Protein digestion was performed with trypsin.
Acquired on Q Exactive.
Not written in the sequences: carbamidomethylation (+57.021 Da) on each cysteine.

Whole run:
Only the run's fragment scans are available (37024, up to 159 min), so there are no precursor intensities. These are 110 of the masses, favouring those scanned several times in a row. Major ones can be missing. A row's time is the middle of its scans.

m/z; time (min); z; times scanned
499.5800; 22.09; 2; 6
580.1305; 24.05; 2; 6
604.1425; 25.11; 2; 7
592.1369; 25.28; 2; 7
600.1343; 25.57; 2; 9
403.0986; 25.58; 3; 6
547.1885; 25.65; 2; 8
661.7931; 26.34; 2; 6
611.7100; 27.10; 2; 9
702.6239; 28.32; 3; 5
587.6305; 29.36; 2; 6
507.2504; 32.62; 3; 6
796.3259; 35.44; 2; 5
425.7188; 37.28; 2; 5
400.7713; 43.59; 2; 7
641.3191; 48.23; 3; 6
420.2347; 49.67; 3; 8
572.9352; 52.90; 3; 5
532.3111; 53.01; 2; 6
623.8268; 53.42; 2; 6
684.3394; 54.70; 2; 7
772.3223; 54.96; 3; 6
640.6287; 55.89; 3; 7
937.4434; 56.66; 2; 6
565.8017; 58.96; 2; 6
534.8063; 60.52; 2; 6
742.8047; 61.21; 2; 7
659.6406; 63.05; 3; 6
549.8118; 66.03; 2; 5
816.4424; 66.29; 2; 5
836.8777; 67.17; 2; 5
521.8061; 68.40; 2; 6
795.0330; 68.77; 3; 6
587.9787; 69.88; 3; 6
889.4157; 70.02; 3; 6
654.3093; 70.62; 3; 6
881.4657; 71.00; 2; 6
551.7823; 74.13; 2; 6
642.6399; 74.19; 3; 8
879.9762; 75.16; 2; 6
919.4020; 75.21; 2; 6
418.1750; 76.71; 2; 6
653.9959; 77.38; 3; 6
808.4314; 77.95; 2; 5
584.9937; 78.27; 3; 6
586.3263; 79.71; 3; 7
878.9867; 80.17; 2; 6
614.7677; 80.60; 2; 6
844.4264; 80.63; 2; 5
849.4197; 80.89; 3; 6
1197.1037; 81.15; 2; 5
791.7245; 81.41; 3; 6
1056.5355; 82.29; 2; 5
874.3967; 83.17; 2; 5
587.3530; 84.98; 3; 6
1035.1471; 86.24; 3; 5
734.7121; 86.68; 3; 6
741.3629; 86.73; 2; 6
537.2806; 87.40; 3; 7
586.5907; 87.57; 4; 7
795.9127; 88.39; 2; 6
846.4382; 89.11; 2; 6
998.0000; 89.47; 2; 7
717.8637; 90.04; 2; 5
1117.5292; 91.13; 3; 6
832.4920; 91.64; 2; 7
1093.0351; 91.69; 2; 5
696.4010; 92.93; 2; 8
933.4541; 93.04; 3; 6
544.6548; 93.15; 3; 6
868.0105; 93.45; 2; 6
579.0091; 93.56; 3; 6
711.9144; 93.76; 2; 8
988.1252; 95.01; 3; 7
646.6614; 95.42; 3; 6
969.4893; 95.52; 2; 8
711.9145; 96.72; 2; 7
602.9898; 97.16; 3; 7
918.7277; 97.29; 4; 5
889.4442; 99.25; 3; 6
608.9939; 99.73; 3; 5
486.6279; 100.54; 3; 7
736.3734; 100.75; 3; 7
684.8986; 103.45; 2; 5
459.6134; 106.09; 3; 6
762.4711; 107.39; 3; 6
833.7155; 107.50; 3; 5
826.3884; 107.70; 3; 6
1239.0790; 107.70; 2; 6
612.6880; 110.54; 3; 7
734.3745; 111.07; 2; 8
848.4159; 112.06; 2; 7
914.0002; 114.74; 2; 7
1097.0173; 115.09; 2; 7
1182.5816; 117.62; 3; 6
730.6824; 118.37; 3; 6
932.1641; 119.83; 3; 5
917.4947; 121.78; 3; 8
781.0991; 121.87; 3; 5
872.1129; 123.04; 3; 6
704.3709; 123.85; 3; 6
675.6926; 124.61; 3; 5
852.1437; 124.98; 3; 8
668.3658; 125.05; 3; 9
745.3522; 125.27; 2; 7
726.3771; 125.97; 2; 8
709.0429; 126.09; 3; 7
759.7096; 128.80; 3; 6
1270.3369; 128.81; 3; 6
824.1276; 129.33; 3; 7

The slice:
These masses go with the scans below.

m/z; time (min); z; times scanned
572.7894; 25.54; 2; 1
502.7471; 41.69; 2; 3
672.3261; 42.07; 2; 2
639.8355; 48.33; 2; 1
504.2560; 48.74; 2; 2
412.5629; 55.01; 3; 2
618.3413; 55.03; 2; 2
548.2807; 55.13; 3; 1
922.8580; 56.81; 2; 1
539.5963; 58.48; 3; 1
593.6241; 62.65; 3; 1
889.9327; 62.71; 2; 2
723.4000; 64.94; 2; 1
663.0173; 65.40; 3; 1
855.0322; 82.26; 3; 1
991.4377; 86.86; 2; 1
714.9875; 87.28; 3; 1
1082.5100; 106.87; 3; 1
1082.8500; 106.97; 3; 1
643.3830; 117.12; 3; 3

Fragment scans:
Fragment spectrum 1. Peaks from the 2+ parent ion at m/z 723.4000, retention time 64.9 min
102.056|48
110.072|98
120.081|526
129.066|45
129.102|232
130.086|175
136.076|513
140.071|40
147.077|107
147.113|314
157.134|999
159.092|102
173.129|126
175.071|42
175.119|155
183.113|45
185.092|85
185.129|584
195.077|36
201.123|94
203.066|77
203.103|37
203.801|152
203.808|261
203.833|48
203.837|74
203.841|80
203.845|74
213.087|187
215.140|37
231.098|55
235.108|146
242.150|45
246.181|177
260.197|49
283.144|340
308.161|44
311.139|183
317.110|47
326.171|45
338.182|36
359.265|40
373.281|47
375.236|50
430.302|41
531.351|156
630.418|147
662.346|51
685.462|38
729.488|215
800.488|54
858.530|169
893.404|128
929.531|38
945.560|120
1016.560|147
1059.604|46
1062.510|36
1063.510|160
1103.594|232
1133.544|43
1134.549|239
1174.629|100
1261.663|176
Ranked matches:
  ALSDNSEVVTAIVK (firm)
Fragment matches: 147.113 is y1 | 246.181 is y2 | 359.265 is y3 | 430.302 is y4 | 531.351 is y5 | 630.418 is y6 | 729.488 is y7 | 858.530 is y8 | 945.560 is y9 | 1059.604 is y10 | 1174.629 is y11 | 1261.663 is y12 | 185.129 is b2 | 129.102 is y1-H2O | 130.086 is y1-NH3 | 157.134 is a2 | 317.110 is int. SDN | 102.056 is immonium E

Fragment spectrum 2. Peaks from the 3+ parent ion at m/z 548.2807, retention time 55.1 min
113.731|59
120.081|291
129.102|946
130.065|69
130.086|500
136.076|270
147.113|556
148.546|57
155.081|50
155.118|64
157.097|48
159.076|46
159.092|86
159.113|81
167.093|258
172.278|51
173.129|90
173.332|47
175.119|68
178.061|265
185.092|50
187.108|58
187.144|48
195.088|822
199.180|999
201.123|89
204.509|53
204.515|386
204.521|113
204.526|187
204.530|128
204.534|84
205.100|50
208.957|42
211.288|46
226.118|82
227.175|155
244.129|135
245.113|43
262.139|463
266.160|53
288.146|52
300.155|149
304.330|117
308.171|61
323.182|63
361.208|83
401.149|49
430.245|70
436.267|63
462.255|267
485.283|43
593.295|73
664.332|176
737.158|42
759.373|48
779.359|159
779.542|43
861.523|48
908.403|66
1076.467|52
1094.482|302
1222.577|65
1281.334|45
Ranked matches:
  LLGHKWEDAMTVDK (firm)
Fragment matches: 147.113 is y1 | 262.139 is y2 | 361.208 is y3 | 462.255 is y4 | 593.295 is y5 | 664.332 is y6 | 779.359 is y7 | 908.403 is y8 | 1094.482 is y9 | 1222.577 is y10 | 227.175 is b2 | 129.102 is y1-H2O | 130.086 is y1-NH3 | 244.129 is y2-H2O | 245.113 is y2-NH3 | 288.146 is y5-H2O++ | 1076.467 is y9-H2O | 199.180 is a2 | 167.093 is int. GH-CO | 173.129 is int. TV-CO | 195.088 is int. GH | 201.123 is int. TV | 266.160 is int. HK | 308.171 is int. LGH | 323.182 is int. GHK | 436.267 is int. LGHK | 159.092 is immonium W

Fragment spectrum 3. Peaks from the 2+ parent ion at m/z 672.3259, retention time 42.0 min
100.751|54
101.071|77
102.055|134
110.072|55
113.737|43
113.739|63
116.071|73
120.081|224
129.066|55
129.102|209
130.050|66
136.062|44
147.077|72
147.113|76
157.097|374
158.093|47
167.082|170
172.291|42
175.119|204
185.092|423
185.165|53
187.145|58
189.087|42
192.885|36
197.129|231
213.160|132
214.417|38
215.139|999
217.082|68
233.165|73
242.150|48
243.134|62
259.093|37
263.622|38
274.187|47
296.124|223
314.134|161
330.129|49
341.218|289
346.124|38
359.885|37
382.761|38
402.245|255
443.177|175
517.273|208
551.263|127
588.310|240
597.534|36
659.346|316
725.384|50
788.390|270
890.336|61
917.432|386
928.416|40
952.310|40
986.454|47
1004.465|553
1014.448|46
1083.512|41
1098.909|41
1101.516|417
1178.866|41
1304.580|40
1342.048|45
Ranked matches:
  EIPSEEAADQVR (firm)
Fragment matches: 175.119 is y1 | 274.187 is y2 | 402.245 is y3 | 517.273 is y4 | 588.310 is y5 | 659.346 is y6 | 788.390 is y7 | 917.432 is y8 | 1004.465 is y9 | 1101.516 is y10 | 551.263 is y10++ | 243.134 is b2 | 158.093 is y1-NH3 | 986.454 is y9-H2O | 1083.512 is y10-H2O | 102.055 is a1 | 215.139 is a2 | 157.097 is int. PS-CO | 167.082 is int. PS-H2O | 185.092 is int. PS | 189.087 is int. SE-CO | 217.082 is int. SE | 259.093 is int. EE | 296.124 is int. PSE-H2O | 314.134 is int. PSE | 330.129 is int. EEA | 346.124 is int. SEE | 443.177 is int. PSEE | 101.071 is immonium Q

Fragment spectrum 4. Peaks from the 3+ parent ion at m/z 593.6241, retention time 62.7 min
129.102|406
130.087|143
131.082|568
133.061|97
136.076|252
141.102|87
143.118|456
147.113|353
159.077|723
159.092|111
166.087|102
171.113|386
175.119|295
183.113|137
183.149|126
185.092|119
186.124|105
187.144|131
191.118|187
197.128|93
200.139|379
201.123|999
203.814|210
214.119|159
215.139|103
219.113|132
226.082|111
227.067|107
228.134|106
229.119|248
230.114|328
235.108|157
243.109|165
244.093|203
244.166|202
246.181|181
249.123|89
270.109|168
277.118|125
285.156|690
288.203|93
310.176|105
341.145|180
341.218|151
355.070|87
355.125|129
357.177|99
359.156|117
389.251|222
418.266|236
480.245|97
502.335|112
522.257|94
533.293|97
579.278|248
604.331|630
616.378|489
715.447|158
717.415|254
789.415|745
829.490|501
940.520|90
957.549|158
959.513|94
Ranked matches:
  SAAFEDQANQIADTAVK (firm)
Fragment matches: 147.113 is y1 | 246.181 is y2 | 418.266 is y4 | 533.293 is y5 | 604.331 is y6 | 717.415 is y7 | 959.513 is y9 | 159.077 is b2 | 230.114 is b3 | 129.102 is y1-H2O | 130.087 is y1-NH3 | 201.123 is y4-NH3++ | 131.082 is a2 | 359.156 is int. ADTA

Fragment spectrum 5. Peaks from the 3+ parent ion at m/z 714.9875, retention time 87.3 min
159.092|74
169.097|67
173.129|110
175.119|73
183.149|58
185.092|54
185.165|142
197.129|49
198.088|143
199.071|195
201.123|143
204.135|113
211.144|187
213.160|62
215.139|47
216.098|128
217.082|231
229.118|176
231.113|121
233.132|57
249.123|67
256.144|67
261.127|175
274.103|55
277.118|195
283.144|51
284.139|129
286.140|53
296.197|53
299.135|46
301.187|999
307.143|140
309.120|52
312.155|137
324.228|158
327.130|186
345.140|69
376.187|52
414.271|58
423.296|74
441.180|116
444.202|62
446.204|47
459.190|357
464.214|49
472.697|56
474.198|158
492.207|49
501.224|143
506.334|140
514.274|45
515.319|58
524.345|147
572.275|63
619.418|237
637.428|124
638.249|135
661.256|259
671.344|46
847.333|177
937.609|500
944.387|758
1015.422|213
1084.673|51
Ranked matches:
  ESLM[+15.9949]LVEFYAPWCGHCK (firm)
Fragment matches: 307.143 is y2 | 444.202 is y3 | 501.224 is y4 | 661.256 is y5 | 847.333 is y6 | 944.387 is y7 | 472.697 is y7++ | 1015.422 is y8 | 217.082 is b2 | 199.071 is b2-H2O | 312.155 is b3-H2O | 459.190 is b4-H2O | 572.275 is b5-H2O | 671.344 is b6-H2O | 376.187 is int. VEF | 638.249 is int. PWCGH | 159.092 is immonium W

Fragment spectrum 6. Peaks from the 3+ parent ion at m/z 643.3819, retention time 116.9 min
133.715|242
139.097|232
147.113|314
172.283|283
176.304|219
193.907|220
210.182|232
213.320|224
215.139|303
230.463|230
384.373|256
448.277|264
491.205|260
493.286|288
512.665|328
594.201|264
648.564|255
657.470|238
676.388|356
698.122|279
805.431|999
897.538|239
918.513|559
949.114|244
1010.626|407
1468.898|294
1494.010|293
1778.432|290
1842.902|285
Ranked matches:
  KLLQETLALIEDLSTLK (good)
Fragment matches: 147.113 is y1 | 448.277 is y4 | 676.388 is y6 | 805.431 is y7 | 918.513 is y8 | 897.538 is b8 | 1010.626 is b9

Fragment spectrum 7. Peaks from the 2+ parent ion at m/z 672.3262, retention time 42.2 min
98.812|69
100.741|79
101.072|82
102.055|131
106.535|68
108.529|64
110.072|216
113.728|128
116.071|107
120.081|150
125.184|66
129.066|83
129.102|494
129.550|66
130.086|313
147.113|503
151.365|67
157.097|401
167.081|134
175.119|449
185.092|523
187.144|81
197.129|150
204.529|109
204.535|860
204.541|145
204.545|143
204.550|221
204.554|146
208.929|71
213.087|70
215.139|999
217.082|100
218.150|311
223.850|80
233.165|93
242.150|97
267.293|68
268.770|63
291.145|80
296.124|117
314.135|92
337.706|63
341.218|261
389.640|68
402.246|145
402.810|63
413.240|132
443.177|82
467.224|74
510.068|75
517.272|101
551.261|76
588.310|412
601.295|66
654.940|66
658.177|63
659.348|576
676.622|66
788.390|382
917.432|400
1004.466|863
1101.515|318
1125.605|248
Same precursor as scan 3 and at about the same time. The peaks in common include scan 3's y4, y5, y6, y7, y8, y9, y10 and y10++.
Ranked matches:
  EIPSEEAADQVR (firm)
Fragment matches: 175.119 is y1 | 402.246 is y3 | 517.272 is y4 | 588.310 is y5 | 659.348 is y6 | 788.390 is y7 | 917.432 is y8 | 1004.466 is y9 | 1101.515 is y10 | 551.261 is y10++ | 102.055 is a1 | 215.139 is a2 | 296.124 is int. PSE-H2O | 314.135 is int. PSE | 443.177 is int. PSEE | 101.072 is immonium Q

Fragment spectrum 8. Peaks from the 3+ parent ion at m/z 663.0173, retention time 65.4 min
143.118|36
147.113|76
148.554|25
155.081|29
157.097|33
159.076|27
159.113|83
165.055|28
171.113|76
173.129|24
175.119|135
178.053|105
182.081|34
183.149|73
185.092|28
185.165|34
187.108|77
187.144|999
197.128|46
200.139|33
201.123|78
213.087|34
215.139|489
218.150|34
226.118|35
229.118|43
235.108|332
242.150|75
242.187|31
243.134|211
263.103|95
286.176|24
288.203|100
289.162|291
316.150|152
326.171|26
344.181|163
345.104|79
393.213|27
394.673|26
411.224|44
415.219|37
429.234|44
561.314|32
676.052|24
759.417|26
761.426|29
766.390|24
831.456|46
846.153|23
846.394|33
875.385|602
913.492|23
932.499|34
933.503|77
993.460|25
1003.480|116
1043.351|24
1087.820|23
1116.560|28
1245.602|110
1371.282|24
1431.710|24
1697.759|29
Ranked matches:
  TLELVSVEIKPSSEADNR (firm)
Fragment matches: 175.119 is y1 | 289.162 is y2 | 875.385 is y8 | 1003.480 is y9 | 1116.560 is y10 | 1245.602 is y11 | 1431.710 is y13 | 215.139 is b2 | 344.181 is b3 | 197.128 is b2-H2O | 326.171 is b3-H2O | 187.144 is a2 | 157.097 is int. PS-CO | 159.113 is int. VS-CO | 185.092 is int. PS | 187.108 is int. VS | 201.123 is int. VE-CO | 229.118 is int. VE | 242.187 is int. IK | 243.134 is int. LE | 286.176 is int. VSV | 316.150 is int. SVE | 415.219 is int. VSVE | 429.234 is int. ELVS

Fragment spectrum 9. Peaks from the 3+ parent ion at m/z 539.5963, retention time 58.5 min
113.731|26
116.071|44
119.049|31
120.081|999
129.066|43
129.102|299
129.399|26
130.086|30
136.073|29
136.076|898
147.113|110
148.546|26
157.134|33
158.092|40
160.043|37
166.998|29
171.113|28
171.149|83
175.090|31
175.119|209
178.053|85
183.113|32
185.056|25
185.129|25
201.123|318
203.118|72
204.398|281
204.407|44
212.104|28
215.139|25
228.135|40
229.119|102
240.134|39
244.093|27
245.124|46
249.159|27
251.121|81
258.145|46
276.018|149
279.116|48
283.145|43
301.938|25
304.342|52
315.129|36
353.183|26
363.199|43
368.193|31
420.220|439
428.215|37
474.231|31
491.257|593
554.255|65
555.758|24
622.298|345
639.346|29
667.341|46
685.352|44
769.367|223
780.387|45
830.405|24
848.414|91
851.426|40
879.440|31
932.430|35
Ranked matches:
  EKQDAIYFMAGTSR (firm)
Fragment matches: 175.119 is y1 | 363.199 is y3 | 420.220 is y4 | 491.257 is y5 | 622.298 is y6 | 769.367 is y7 | 932.430 is y8 | 258.145 is b2 | 251.121 is b4++ | 685.352 is b6 | 848.414 is b7 | 158.092 is y1-NH3 | 245.124 is y2-NH3 | 474.231 is y5-NH3 | 240.134 is b2-H2O | 368.193 is b3-H2O | 554.255 is b5-H2O | 667.341 is b6-H2O | 830.405 is b7-H2O | 129.066 is int. AG | 157.134 is int. AI-CO | 185.129 is int. AI | 244.093 is int. QD | 279.116 is int. FM | 315.129 is int. QDA | 428.215 is int. QDAI | 120.081 is immonium F | 136.076 is immonium Y

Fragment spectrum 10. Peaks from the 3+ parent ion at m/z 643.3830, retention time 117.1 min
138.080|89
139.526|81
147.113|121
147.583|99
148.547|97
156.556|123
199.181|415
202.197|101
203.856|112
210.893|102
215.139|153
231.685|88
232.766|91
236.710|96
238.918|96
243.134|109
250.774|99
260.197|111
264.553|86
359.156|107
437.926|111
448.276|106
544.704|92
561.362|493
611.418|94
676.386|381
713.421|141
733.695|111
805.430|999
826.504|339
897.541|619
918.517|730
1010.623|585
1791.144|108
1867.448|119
Same precursor as scan 6 and at about the same time. The peaks in common include that scan's b8, b9, y1, y4, y6, y7 and y8.
Ranked matches:
  KLLQETLALIEDLSTLK (firm)
Fragment matches: 147.113 is y1 | 260.197 is y2 | 448.276 is y4 | 561.362 is y5 | 676.386 is y6 | 805.430 is y7 | 918.517 is y8 | 713.421 is b6 | 826.504 is b7 | 897.541 is b8 | 1010.623 is b9 | 215.139 is int. TL | 243.134 is int. IE | 359.156 is int. QET

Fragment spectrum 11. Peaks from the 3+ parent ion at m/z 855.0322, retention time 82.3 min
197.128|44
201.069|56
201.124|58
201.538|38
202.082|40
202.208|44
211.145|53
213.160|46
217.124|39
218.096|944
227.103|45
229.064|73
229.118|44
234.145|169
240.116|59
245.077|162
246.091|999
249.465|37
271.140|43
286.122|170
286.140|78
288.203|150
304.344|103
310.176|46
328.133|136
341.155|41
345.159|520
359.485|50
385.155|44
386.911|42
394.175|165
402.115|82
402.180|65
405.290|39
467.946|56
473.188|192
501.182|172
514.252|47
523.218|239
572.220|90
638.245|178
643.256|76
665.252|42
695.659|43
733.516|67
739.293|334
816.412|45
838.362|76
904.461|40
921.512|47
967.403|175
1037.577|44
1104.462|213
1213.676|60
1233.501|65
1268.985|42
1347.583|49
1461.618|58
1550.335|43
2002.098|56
Ranked matches:
  NMVGVEDLDEDLEHEVTDECSK (firm)
Fragment matches: 234.145 is y2 | 394.175 is y3 | 523.218 is y4 | 638.245 is y5 | 739.293 is y6 | 838.362 is y7 | 967.403 is y8 | 1104.462 is y9 | 1233.501 is y10 | 1461.618 is y12 | 246.091 is b2 | 345.159 is b3 | 402.180 is b4 | 229.064 is b2-NH3 | 328.133 is b3-NH3 | 385.155 is b4-NH3 | 218.096 is a2 | 201.124 is int. VT | 229.118 is int. VE | 245.077 is int. ED | 286.140 is int. GVE | 473.188 is int. EDLD

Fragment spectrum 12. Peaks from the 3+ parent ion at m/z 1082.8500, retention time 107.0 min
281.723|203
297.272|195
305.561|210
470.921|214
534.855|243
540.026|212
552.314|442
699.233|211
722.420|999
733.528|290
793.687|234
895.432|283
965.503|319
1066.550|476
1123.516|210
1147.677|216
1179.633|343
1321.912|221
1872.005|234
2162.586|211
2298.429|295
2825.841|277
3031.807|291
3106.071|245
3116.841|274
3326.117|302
Ranked matches:
  GYVQEQFSWQHYYWYLTNEGITYLR at M+2 (tentative)
Fragment matches: 552.314 is y4 | 722.420 is y6 | 965.503 is y8 | 1066.550 is y9 | 1179.633 is y10

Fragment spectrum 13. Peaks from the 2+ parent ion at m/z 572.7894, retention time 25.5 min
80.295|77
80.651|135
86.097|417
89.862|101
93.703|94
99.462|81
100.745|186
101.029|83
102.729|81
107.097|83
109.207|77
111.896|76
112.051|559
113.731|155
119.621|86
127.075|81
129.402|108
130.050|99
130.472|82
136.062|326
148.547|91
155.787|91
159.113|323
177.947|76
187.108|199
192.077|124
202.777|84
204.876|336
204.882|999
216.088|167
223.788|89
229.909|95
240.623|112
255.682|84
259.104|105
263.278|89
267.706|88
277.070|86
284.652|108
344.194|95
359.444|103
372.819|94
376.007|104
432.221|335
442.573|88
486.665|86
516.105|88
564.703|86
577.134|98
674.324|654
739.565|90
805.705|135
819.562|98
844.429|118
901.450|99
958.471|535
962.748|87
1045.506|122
Ranked matches:
  VSGGGINQEAGR (firm)
Fragment matches: 432.221 is y4 | 674.324 is y6 | 844.429 is y8 | 901.450 is y9 | 958.471 is y10 | 1045.506 is y11 | 187.108 is b2 | 159.113 is a2 | 259.104 is int. SGGG | 86.097 is immonium L/I

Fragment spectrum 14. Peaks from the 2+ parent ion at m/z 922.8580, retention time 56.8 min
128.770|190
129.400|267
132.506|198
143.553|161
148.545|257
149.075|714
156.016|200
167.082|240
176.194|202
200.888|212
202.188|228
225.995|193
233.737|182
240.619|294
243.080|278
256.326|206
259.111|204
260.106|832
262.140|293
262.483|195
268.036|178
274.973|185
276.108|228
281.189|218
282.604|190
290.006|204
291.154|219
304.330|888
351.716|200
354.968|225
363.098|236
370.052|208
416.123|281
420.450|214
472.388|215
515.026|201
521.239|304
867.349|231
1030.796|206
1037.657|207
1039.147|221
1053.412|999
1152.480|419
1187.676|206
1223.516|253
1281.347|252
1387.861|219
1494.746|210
Ranked matches:
  MQCDSAVGECWCVDK (firm)
Fragment matches: 262.140 is y2 | 521.239 is y4 | 867.349 is y6 | 1053.412 is y8 | 1152.480 is y9 | 1223.516 is y10 | 260.106 is b2 | 243.080 is b2-NH3 | 363.098 is int. CDS

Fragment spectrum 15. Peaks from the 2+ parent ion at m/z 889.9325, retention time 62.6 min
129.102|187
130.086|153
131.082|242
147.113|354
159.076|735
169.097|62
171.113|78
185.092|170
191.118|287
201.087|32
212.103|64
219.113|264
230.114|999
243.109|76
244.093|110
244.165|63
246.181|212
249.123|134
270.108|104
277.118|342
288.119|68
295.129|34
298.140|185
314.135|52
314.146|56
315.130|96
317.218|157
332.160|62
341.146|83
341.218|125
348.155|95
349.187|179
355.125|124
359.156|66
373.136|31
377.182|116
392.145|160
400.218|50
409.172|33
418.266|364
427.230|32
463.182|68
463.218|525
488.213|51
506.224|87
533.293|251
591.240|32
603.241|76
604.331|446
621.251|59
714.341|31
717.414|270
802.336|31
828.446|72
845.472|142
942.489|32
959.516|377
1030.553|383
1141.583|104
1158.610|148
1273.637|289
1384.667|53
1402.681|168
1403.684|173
Same neutral mass as scan 4, at another charge and at about the same time. Shared peaks include that scan's b3, y1, y2, y4, y5, y6, y7 and y9.
Ranked matches:
  SAAFEDQANQIADTAVK (firm)
Fragment matches: 147.113 is y1 | 246.181 is y2 | 317.218 is y3 | 418.266 is y4 | 533.293 is y5 | 604.331 is y6 | 717.414 is y7 | 845.472 is y8 | 959.516 is y9 | 1030.553 is y10 | 1158.610 is y11 | 1273.637 is y12 | 1402.681 is y13 | 159.076 is b2 | 230.114 is b3 | 377.182 is b4 | 506.224 is b5 | 621.251 is b6 | 129.102 is y1-H2O | 130.086 is y1-NH3 | 828.446 is y8-NH3 | 942.489 is y9-NH3 | 1141.583 is y11-NH3 | 1384.667 is y13-H2O | 212.103 is b3-H2O | 488.213 is b5-H2O | 603.241 is b6-H2O | 802.336 is b8-H2O | 131.082 is a2 | 349.187 is a4 | 171.113 is int. AV | 191.118 is int. AF-CO | 219.113 is int. AF | 243.109 is int. NQ | 244.093 is int. DQ | 249.123 is int. FE-CO | 270.108 is int. ADT-H2O | 277.118 is int. FE | 288.119 is int. ADT | 314.146 is int. QAN | 315.130 is int. DQA | 348.155 is int. AFE | 355.125 is int. EDQ-H2O | 359.156 is int. ADTA | 373.136 is int. EDQ | 392.145 is int. FED | 427.230 is int. ANQI | 463.182 is int. AFED | 1403.684 is y13 isotope

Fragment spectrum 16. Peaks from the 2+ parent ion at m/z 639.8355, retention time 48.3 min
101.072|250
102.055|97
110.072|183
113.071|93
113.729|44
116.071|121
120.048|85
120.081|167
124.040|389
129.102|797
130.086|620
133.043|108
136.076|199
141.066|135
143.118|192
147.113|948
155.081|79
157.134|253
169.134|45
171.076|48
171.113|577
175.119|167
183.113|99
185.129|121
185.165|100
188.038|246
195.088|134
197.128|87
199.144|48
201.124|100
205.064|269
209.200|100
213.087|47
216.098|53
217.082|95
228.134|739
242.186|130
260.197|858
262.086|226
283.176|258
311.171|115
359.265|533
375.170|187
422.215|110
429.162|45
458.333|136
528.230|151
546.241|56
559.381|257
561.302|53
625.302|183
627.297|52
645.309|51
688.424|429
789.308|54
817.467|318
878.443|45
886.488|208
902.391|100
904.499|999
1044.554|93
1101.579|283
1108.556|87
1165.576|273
Ranked matches:
  LGGM[+15.9949]SEETVVLK (firm)
Fragment matches: 147.113 is y1 | 260.197 is y2 | 359.265 is y3 | 458.333 is y4 | 559.381 is y5 | 688.424 is y6 | 817.467 is y7 | 904.499 is y8 | 1108.556 is y10 | 1165.576 is y11 | 171.113 is b2 | 228.134 is b3 | 375.170 is b4 | 129.102 is y1-H2O | 130.086 is y1-NH3 | 242.186 is y2-H2O | 886.488 is y8-H2O | 1044.554 is y10-CH4SO | 1101.579 is y11-CH4SO | 311.171 is b4-CH4SO | 902.391 is b9-H2O | 143.118 is a2 | 183.113 is int. TV-H2O | 199.144 is int. VV | 201.124 is int. TV | 205.064 is int. GM[+15.9949] | 217.082 is int. SE | 262.086 is int. GGM[+15.9949] | 102.055 is immonium E

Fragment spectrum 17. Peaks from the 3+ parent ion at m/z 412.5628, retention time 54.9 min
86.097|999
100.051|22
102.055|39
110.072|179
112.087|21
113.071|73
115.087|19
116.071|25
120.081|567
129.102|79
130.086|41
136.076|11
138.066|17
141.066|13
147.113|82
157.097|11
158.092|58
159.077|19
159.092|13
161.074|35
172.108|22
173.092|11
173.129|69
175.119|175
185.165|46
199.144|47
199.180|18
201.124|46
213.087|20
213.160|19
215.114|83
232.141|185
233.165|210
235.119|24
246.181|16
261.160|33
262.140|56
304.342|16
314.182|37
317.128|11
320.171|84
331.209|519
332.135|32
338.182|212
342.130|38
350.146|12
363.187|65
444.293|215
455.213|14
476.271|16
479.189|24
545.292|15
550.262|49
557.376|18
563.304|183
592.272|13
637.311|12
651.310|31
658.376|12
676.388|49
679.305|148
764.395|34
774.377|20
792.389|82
Ranked matches:
  SIHPDELIVGR (firm)
Fragment matches: 175.119 is y1 | 232.141 is y2 | 331.209 is y3 | 444.293 is y4 | 557.376 is y5 | 201.124 is b2 | 338.182 is b3 | 550.262 is b5 | 679.305 is b6 | 792.389 is b7 | 158.092 is y1-NH3 | 215.114 is y2-NH3 | 314.182 is y3-NH3 | 320.171 is b3-H2O | 774.377 is b7-H2O | 173.129 is a2 | 651.310 is a6 | 764.395 is a7 | 129.102 is int. VG-CO | 157.097 is int. VG | 185.165 is int. IV-CO | 213.087 is int. PD | 213.160 is int. IV | 235.119 is int. HP | 342.130 is int. PDE | 350.146 is int. HPD | 455.213 is int. PDEL | 479.189 is int. HPDE | 86.097 is immonium L/I | 102.055 is immonium E | 110.072 is immonium H | 112.087 is immonium R-NH3

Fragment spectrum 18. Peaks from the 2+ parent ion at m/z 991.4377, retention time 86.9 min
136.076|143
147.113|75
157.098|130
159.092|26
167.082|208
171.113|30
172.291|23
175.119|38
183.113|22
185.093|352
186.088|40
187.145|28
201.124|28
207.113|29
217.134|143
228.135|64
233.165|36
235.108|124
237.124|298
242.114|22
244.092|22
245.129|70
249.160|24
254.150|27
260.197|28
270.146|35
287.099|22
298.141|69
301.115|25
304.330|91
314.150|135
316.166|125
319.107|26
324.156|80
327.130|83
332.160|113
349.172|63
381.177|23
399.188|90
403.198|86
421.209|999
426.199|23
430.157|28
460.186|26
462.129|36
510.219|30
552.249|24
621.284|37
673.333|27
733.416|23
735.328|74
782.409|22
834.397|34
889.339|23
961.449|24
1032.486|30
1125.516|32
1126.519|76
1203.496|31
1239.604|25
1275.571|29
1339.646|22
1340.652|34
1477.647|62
Ranked matches:
  GQDECGIESQVVAGMPSFA (firm)
Fragment matches: 237.124 is y2 | 324.156 is y3 | 421.209 is y4 | 552.249 is y5 | 186.088 is b2 | 301.115 is b3 | 430.157 is b4 | 889.339 is b8 | 1203.496 is b11 | 403.198 is y4-H2O | 228.135 is int. VAG | 314.150 is int. PSF-H2O | 332.160 is int. PSF | 460.186 is int. ECGI | 462.129 is int. DECG

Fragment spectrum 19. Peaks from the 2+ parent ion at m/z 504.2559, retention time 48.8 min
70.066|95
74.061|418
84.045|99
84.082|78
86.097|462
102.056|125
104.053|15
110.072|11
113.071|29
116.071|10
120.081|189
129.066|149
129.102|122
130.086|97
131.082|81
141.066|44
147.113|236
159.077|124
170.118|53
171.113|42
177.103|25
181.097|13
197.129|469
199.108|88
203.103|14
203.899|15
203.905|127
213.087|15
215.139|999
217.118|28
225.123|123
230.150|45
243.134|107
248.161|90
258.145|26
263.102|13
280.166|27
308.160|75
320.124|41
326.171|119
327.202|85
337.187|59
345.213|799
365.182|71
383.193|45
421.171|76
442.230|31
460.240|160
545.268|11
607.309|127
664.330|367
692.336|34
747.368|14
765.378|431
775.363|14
Ranked matches:
  EITGFDPTK (firm)
Fragment matches: 147.113 is y1 | 248.161 is y2 | 345.213 is y3 | 460.240 is y4 | 607.309 is y5 | 664.330 is y6 | 765.378 is y7 | 383.193 is y7++ | 243.134 is b2 | 129.102 is y1-H2O | 130.086 is y1-NH3 | 230.150 is y2-H2O | 327.202 is y3-H2O | 442.230 is y4-H2O | 747.368 is y7-H2O | 225.123 is b2-H2O | 326.171 is b3-H2O | 102.056 is a1 | 215.139 is a2 | 131.082 is int. TG-CO | 141.066 is int. TG-H2O | 159.077 is int. TG | 171.113 is int. PT-CO | 181.097 is int. PT-H2O | 199.108 is int. PT | 213.087 is int. DP | 263.102 is int. FD | 320.124 is int. GFD | 421.171 is int. TGFD | 70.066 is immonium P | 74.061 is immonium T | 84.045 is immonium E-H2O | 84.082 is immonium K-NH3 | 86.097 is immonium L/I | 120.081 is immonium F

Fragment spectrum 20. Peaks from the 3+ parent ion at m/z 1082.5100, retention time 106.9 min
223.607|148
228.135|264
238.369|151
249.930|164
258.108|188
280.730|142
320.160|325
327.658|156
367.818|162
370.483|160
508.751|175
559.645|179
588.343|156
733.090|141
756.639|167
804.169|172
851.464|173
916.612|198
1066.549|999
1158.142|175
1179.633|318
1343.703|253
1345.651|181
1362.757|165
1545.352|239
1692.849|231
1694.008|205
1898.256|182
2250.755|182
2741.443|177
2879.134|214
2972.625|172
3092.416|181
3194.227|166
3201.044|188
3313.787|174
Ranked matches:
  GYVQEQFSWQHYYWYLTNEGITYLR at M+1 (tentative)
Fragment matches: 851.464 is y7 | 1066.549 is y9 | 1179.633 is y10 | 320.160 is b3

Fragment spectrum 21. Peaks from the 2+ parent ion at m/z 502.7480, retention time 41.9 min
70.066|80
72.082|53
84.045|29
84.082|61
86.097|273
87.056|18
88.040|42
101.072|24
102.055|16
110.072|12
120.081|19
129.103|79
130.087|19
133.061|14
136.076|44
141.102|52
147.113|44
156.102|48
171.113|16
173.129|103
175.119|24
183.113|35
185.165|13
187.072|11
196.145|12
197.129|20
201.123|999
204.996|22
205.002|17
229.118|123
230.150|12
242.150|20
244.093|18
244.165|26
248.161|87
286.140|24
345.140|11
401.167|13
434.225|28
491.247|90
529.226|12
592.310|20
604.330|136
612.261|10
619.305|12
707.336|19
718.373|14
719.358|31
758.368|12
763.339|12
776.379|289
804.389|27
Ranked matches:
  DIGDLGGETK (firm)
Fragment matches: 147.113 is y1 | 248.161 is y2 | 434.225 is y4 | 491.247 is y5 | 604.330 is y6 | 719.358 is y7 | 776.379 is y8 | 229.118 is b2 | 286.140 is b3 | 401.167 is b4 | 129.103 is y1-H2O | 130.087 is y1-NH3 | 230.150 is y2-H2O | 758.368 is y8-H2O | 88.040 is a1 | 201.123 is a2 | 171.113 is int. IG | 187.072 is int. GE | 244.093 is int. GGE | 345.140 is int. GGET | 84.045 is immonium E-H2O | 84.082 is immonium K-NH3 | 86.097 is immonium L/I | 102.055 is immonium E

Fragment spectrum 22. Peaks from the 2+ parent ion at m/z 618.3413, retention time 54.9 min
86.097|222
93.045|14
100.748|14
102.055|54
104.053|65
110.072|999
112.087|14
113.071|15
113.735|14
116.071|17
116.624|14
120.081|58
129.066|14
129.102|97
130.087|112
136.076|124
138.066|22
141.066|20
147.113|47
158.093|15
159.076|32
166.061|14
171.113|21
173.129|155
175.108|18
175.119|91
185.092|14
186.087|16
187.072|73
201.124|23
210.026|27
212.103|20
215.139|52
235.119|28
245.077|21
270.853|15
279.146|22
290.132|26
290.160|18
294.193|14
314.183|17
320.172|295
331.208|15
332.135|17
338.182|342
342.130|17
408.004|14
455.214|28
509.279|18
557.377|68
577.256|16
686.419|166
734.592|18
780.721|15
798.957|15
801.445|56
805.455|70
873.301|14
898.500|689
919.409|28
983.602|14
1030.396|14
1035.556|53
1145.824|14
Same neutral mass as scan 17, in a different charge state and at about the same time. Recurring here: that scan's b2, b3, y1, y3 and y5.
Ranked matches:
  SIHPDELIVGR (firm)
Fragment matches: 175.119 is y1 | 331.208 is y3 | 557.377 is y5 | 686.419 is y6 | 801.445 is y7 | 898.500 is y8 | 1035.556 is y9 | 201.124 is b2 | 338.182 is b3 | 158.093 is y1-NH3 | 314.183 is y3-NH3 | 509.279 is y9-H2O++ | 320.172 is b3-H2O | 173.129 is a2 | 235.119 is int. HP | 245.077 is int. DE | 342.130 is int. PDE | 455.214 is int. PDEL | 86.097 is immonium L/I | 102.055 is immonium E | 110.072 is immonium H | 112.087 is immonium R-NH3

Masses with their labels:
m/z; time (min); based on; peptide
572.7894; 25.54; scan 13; VSGGGINQEAGR
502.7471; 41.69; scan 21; DIGDLGGETK
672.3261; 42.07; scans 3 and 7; EIPSEEAADQVR
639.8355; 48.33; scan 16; LGGM[+15.9949]SEETVVLK
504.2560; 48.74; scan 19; EITGFDPTK
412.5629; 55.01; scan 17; SIHPDELIVGR
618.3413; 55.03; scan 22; SIHPDELIVGR
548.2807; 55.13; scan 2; LLGHKWEDAMTVDK
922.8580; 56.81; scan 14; MQCDSAVGECWCVDK
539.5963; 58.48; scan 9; EKQDAIYFMAGTSR
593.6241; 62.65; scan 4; SAAFEDQANQIADTAVK
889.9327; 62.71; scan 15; SAAFEDQANQIADTAVK
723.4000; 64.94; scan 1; ALSDNSEVVTAIVK
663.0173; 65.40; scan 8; TLELVSVEIKPSSEADNR
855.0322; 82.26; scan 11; NMVGVEDLDEDLEHEVTDECSK
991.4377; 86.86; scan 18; GQDECGIESQVVAGMPSFA
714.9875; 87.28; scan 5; ESLM[+15.9949]LVEFYAPWCGHCK
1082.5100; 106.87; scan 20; GYVQEQFSWQHYYWYLTNEGITYLR at M+1 (uncertain)
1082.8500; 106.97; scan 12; GYVQEQFSWQHYYWYLTNEGITYLR at M+2 (uncertain)
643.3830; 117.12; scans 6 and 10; KLLQETLALIEDLSTLK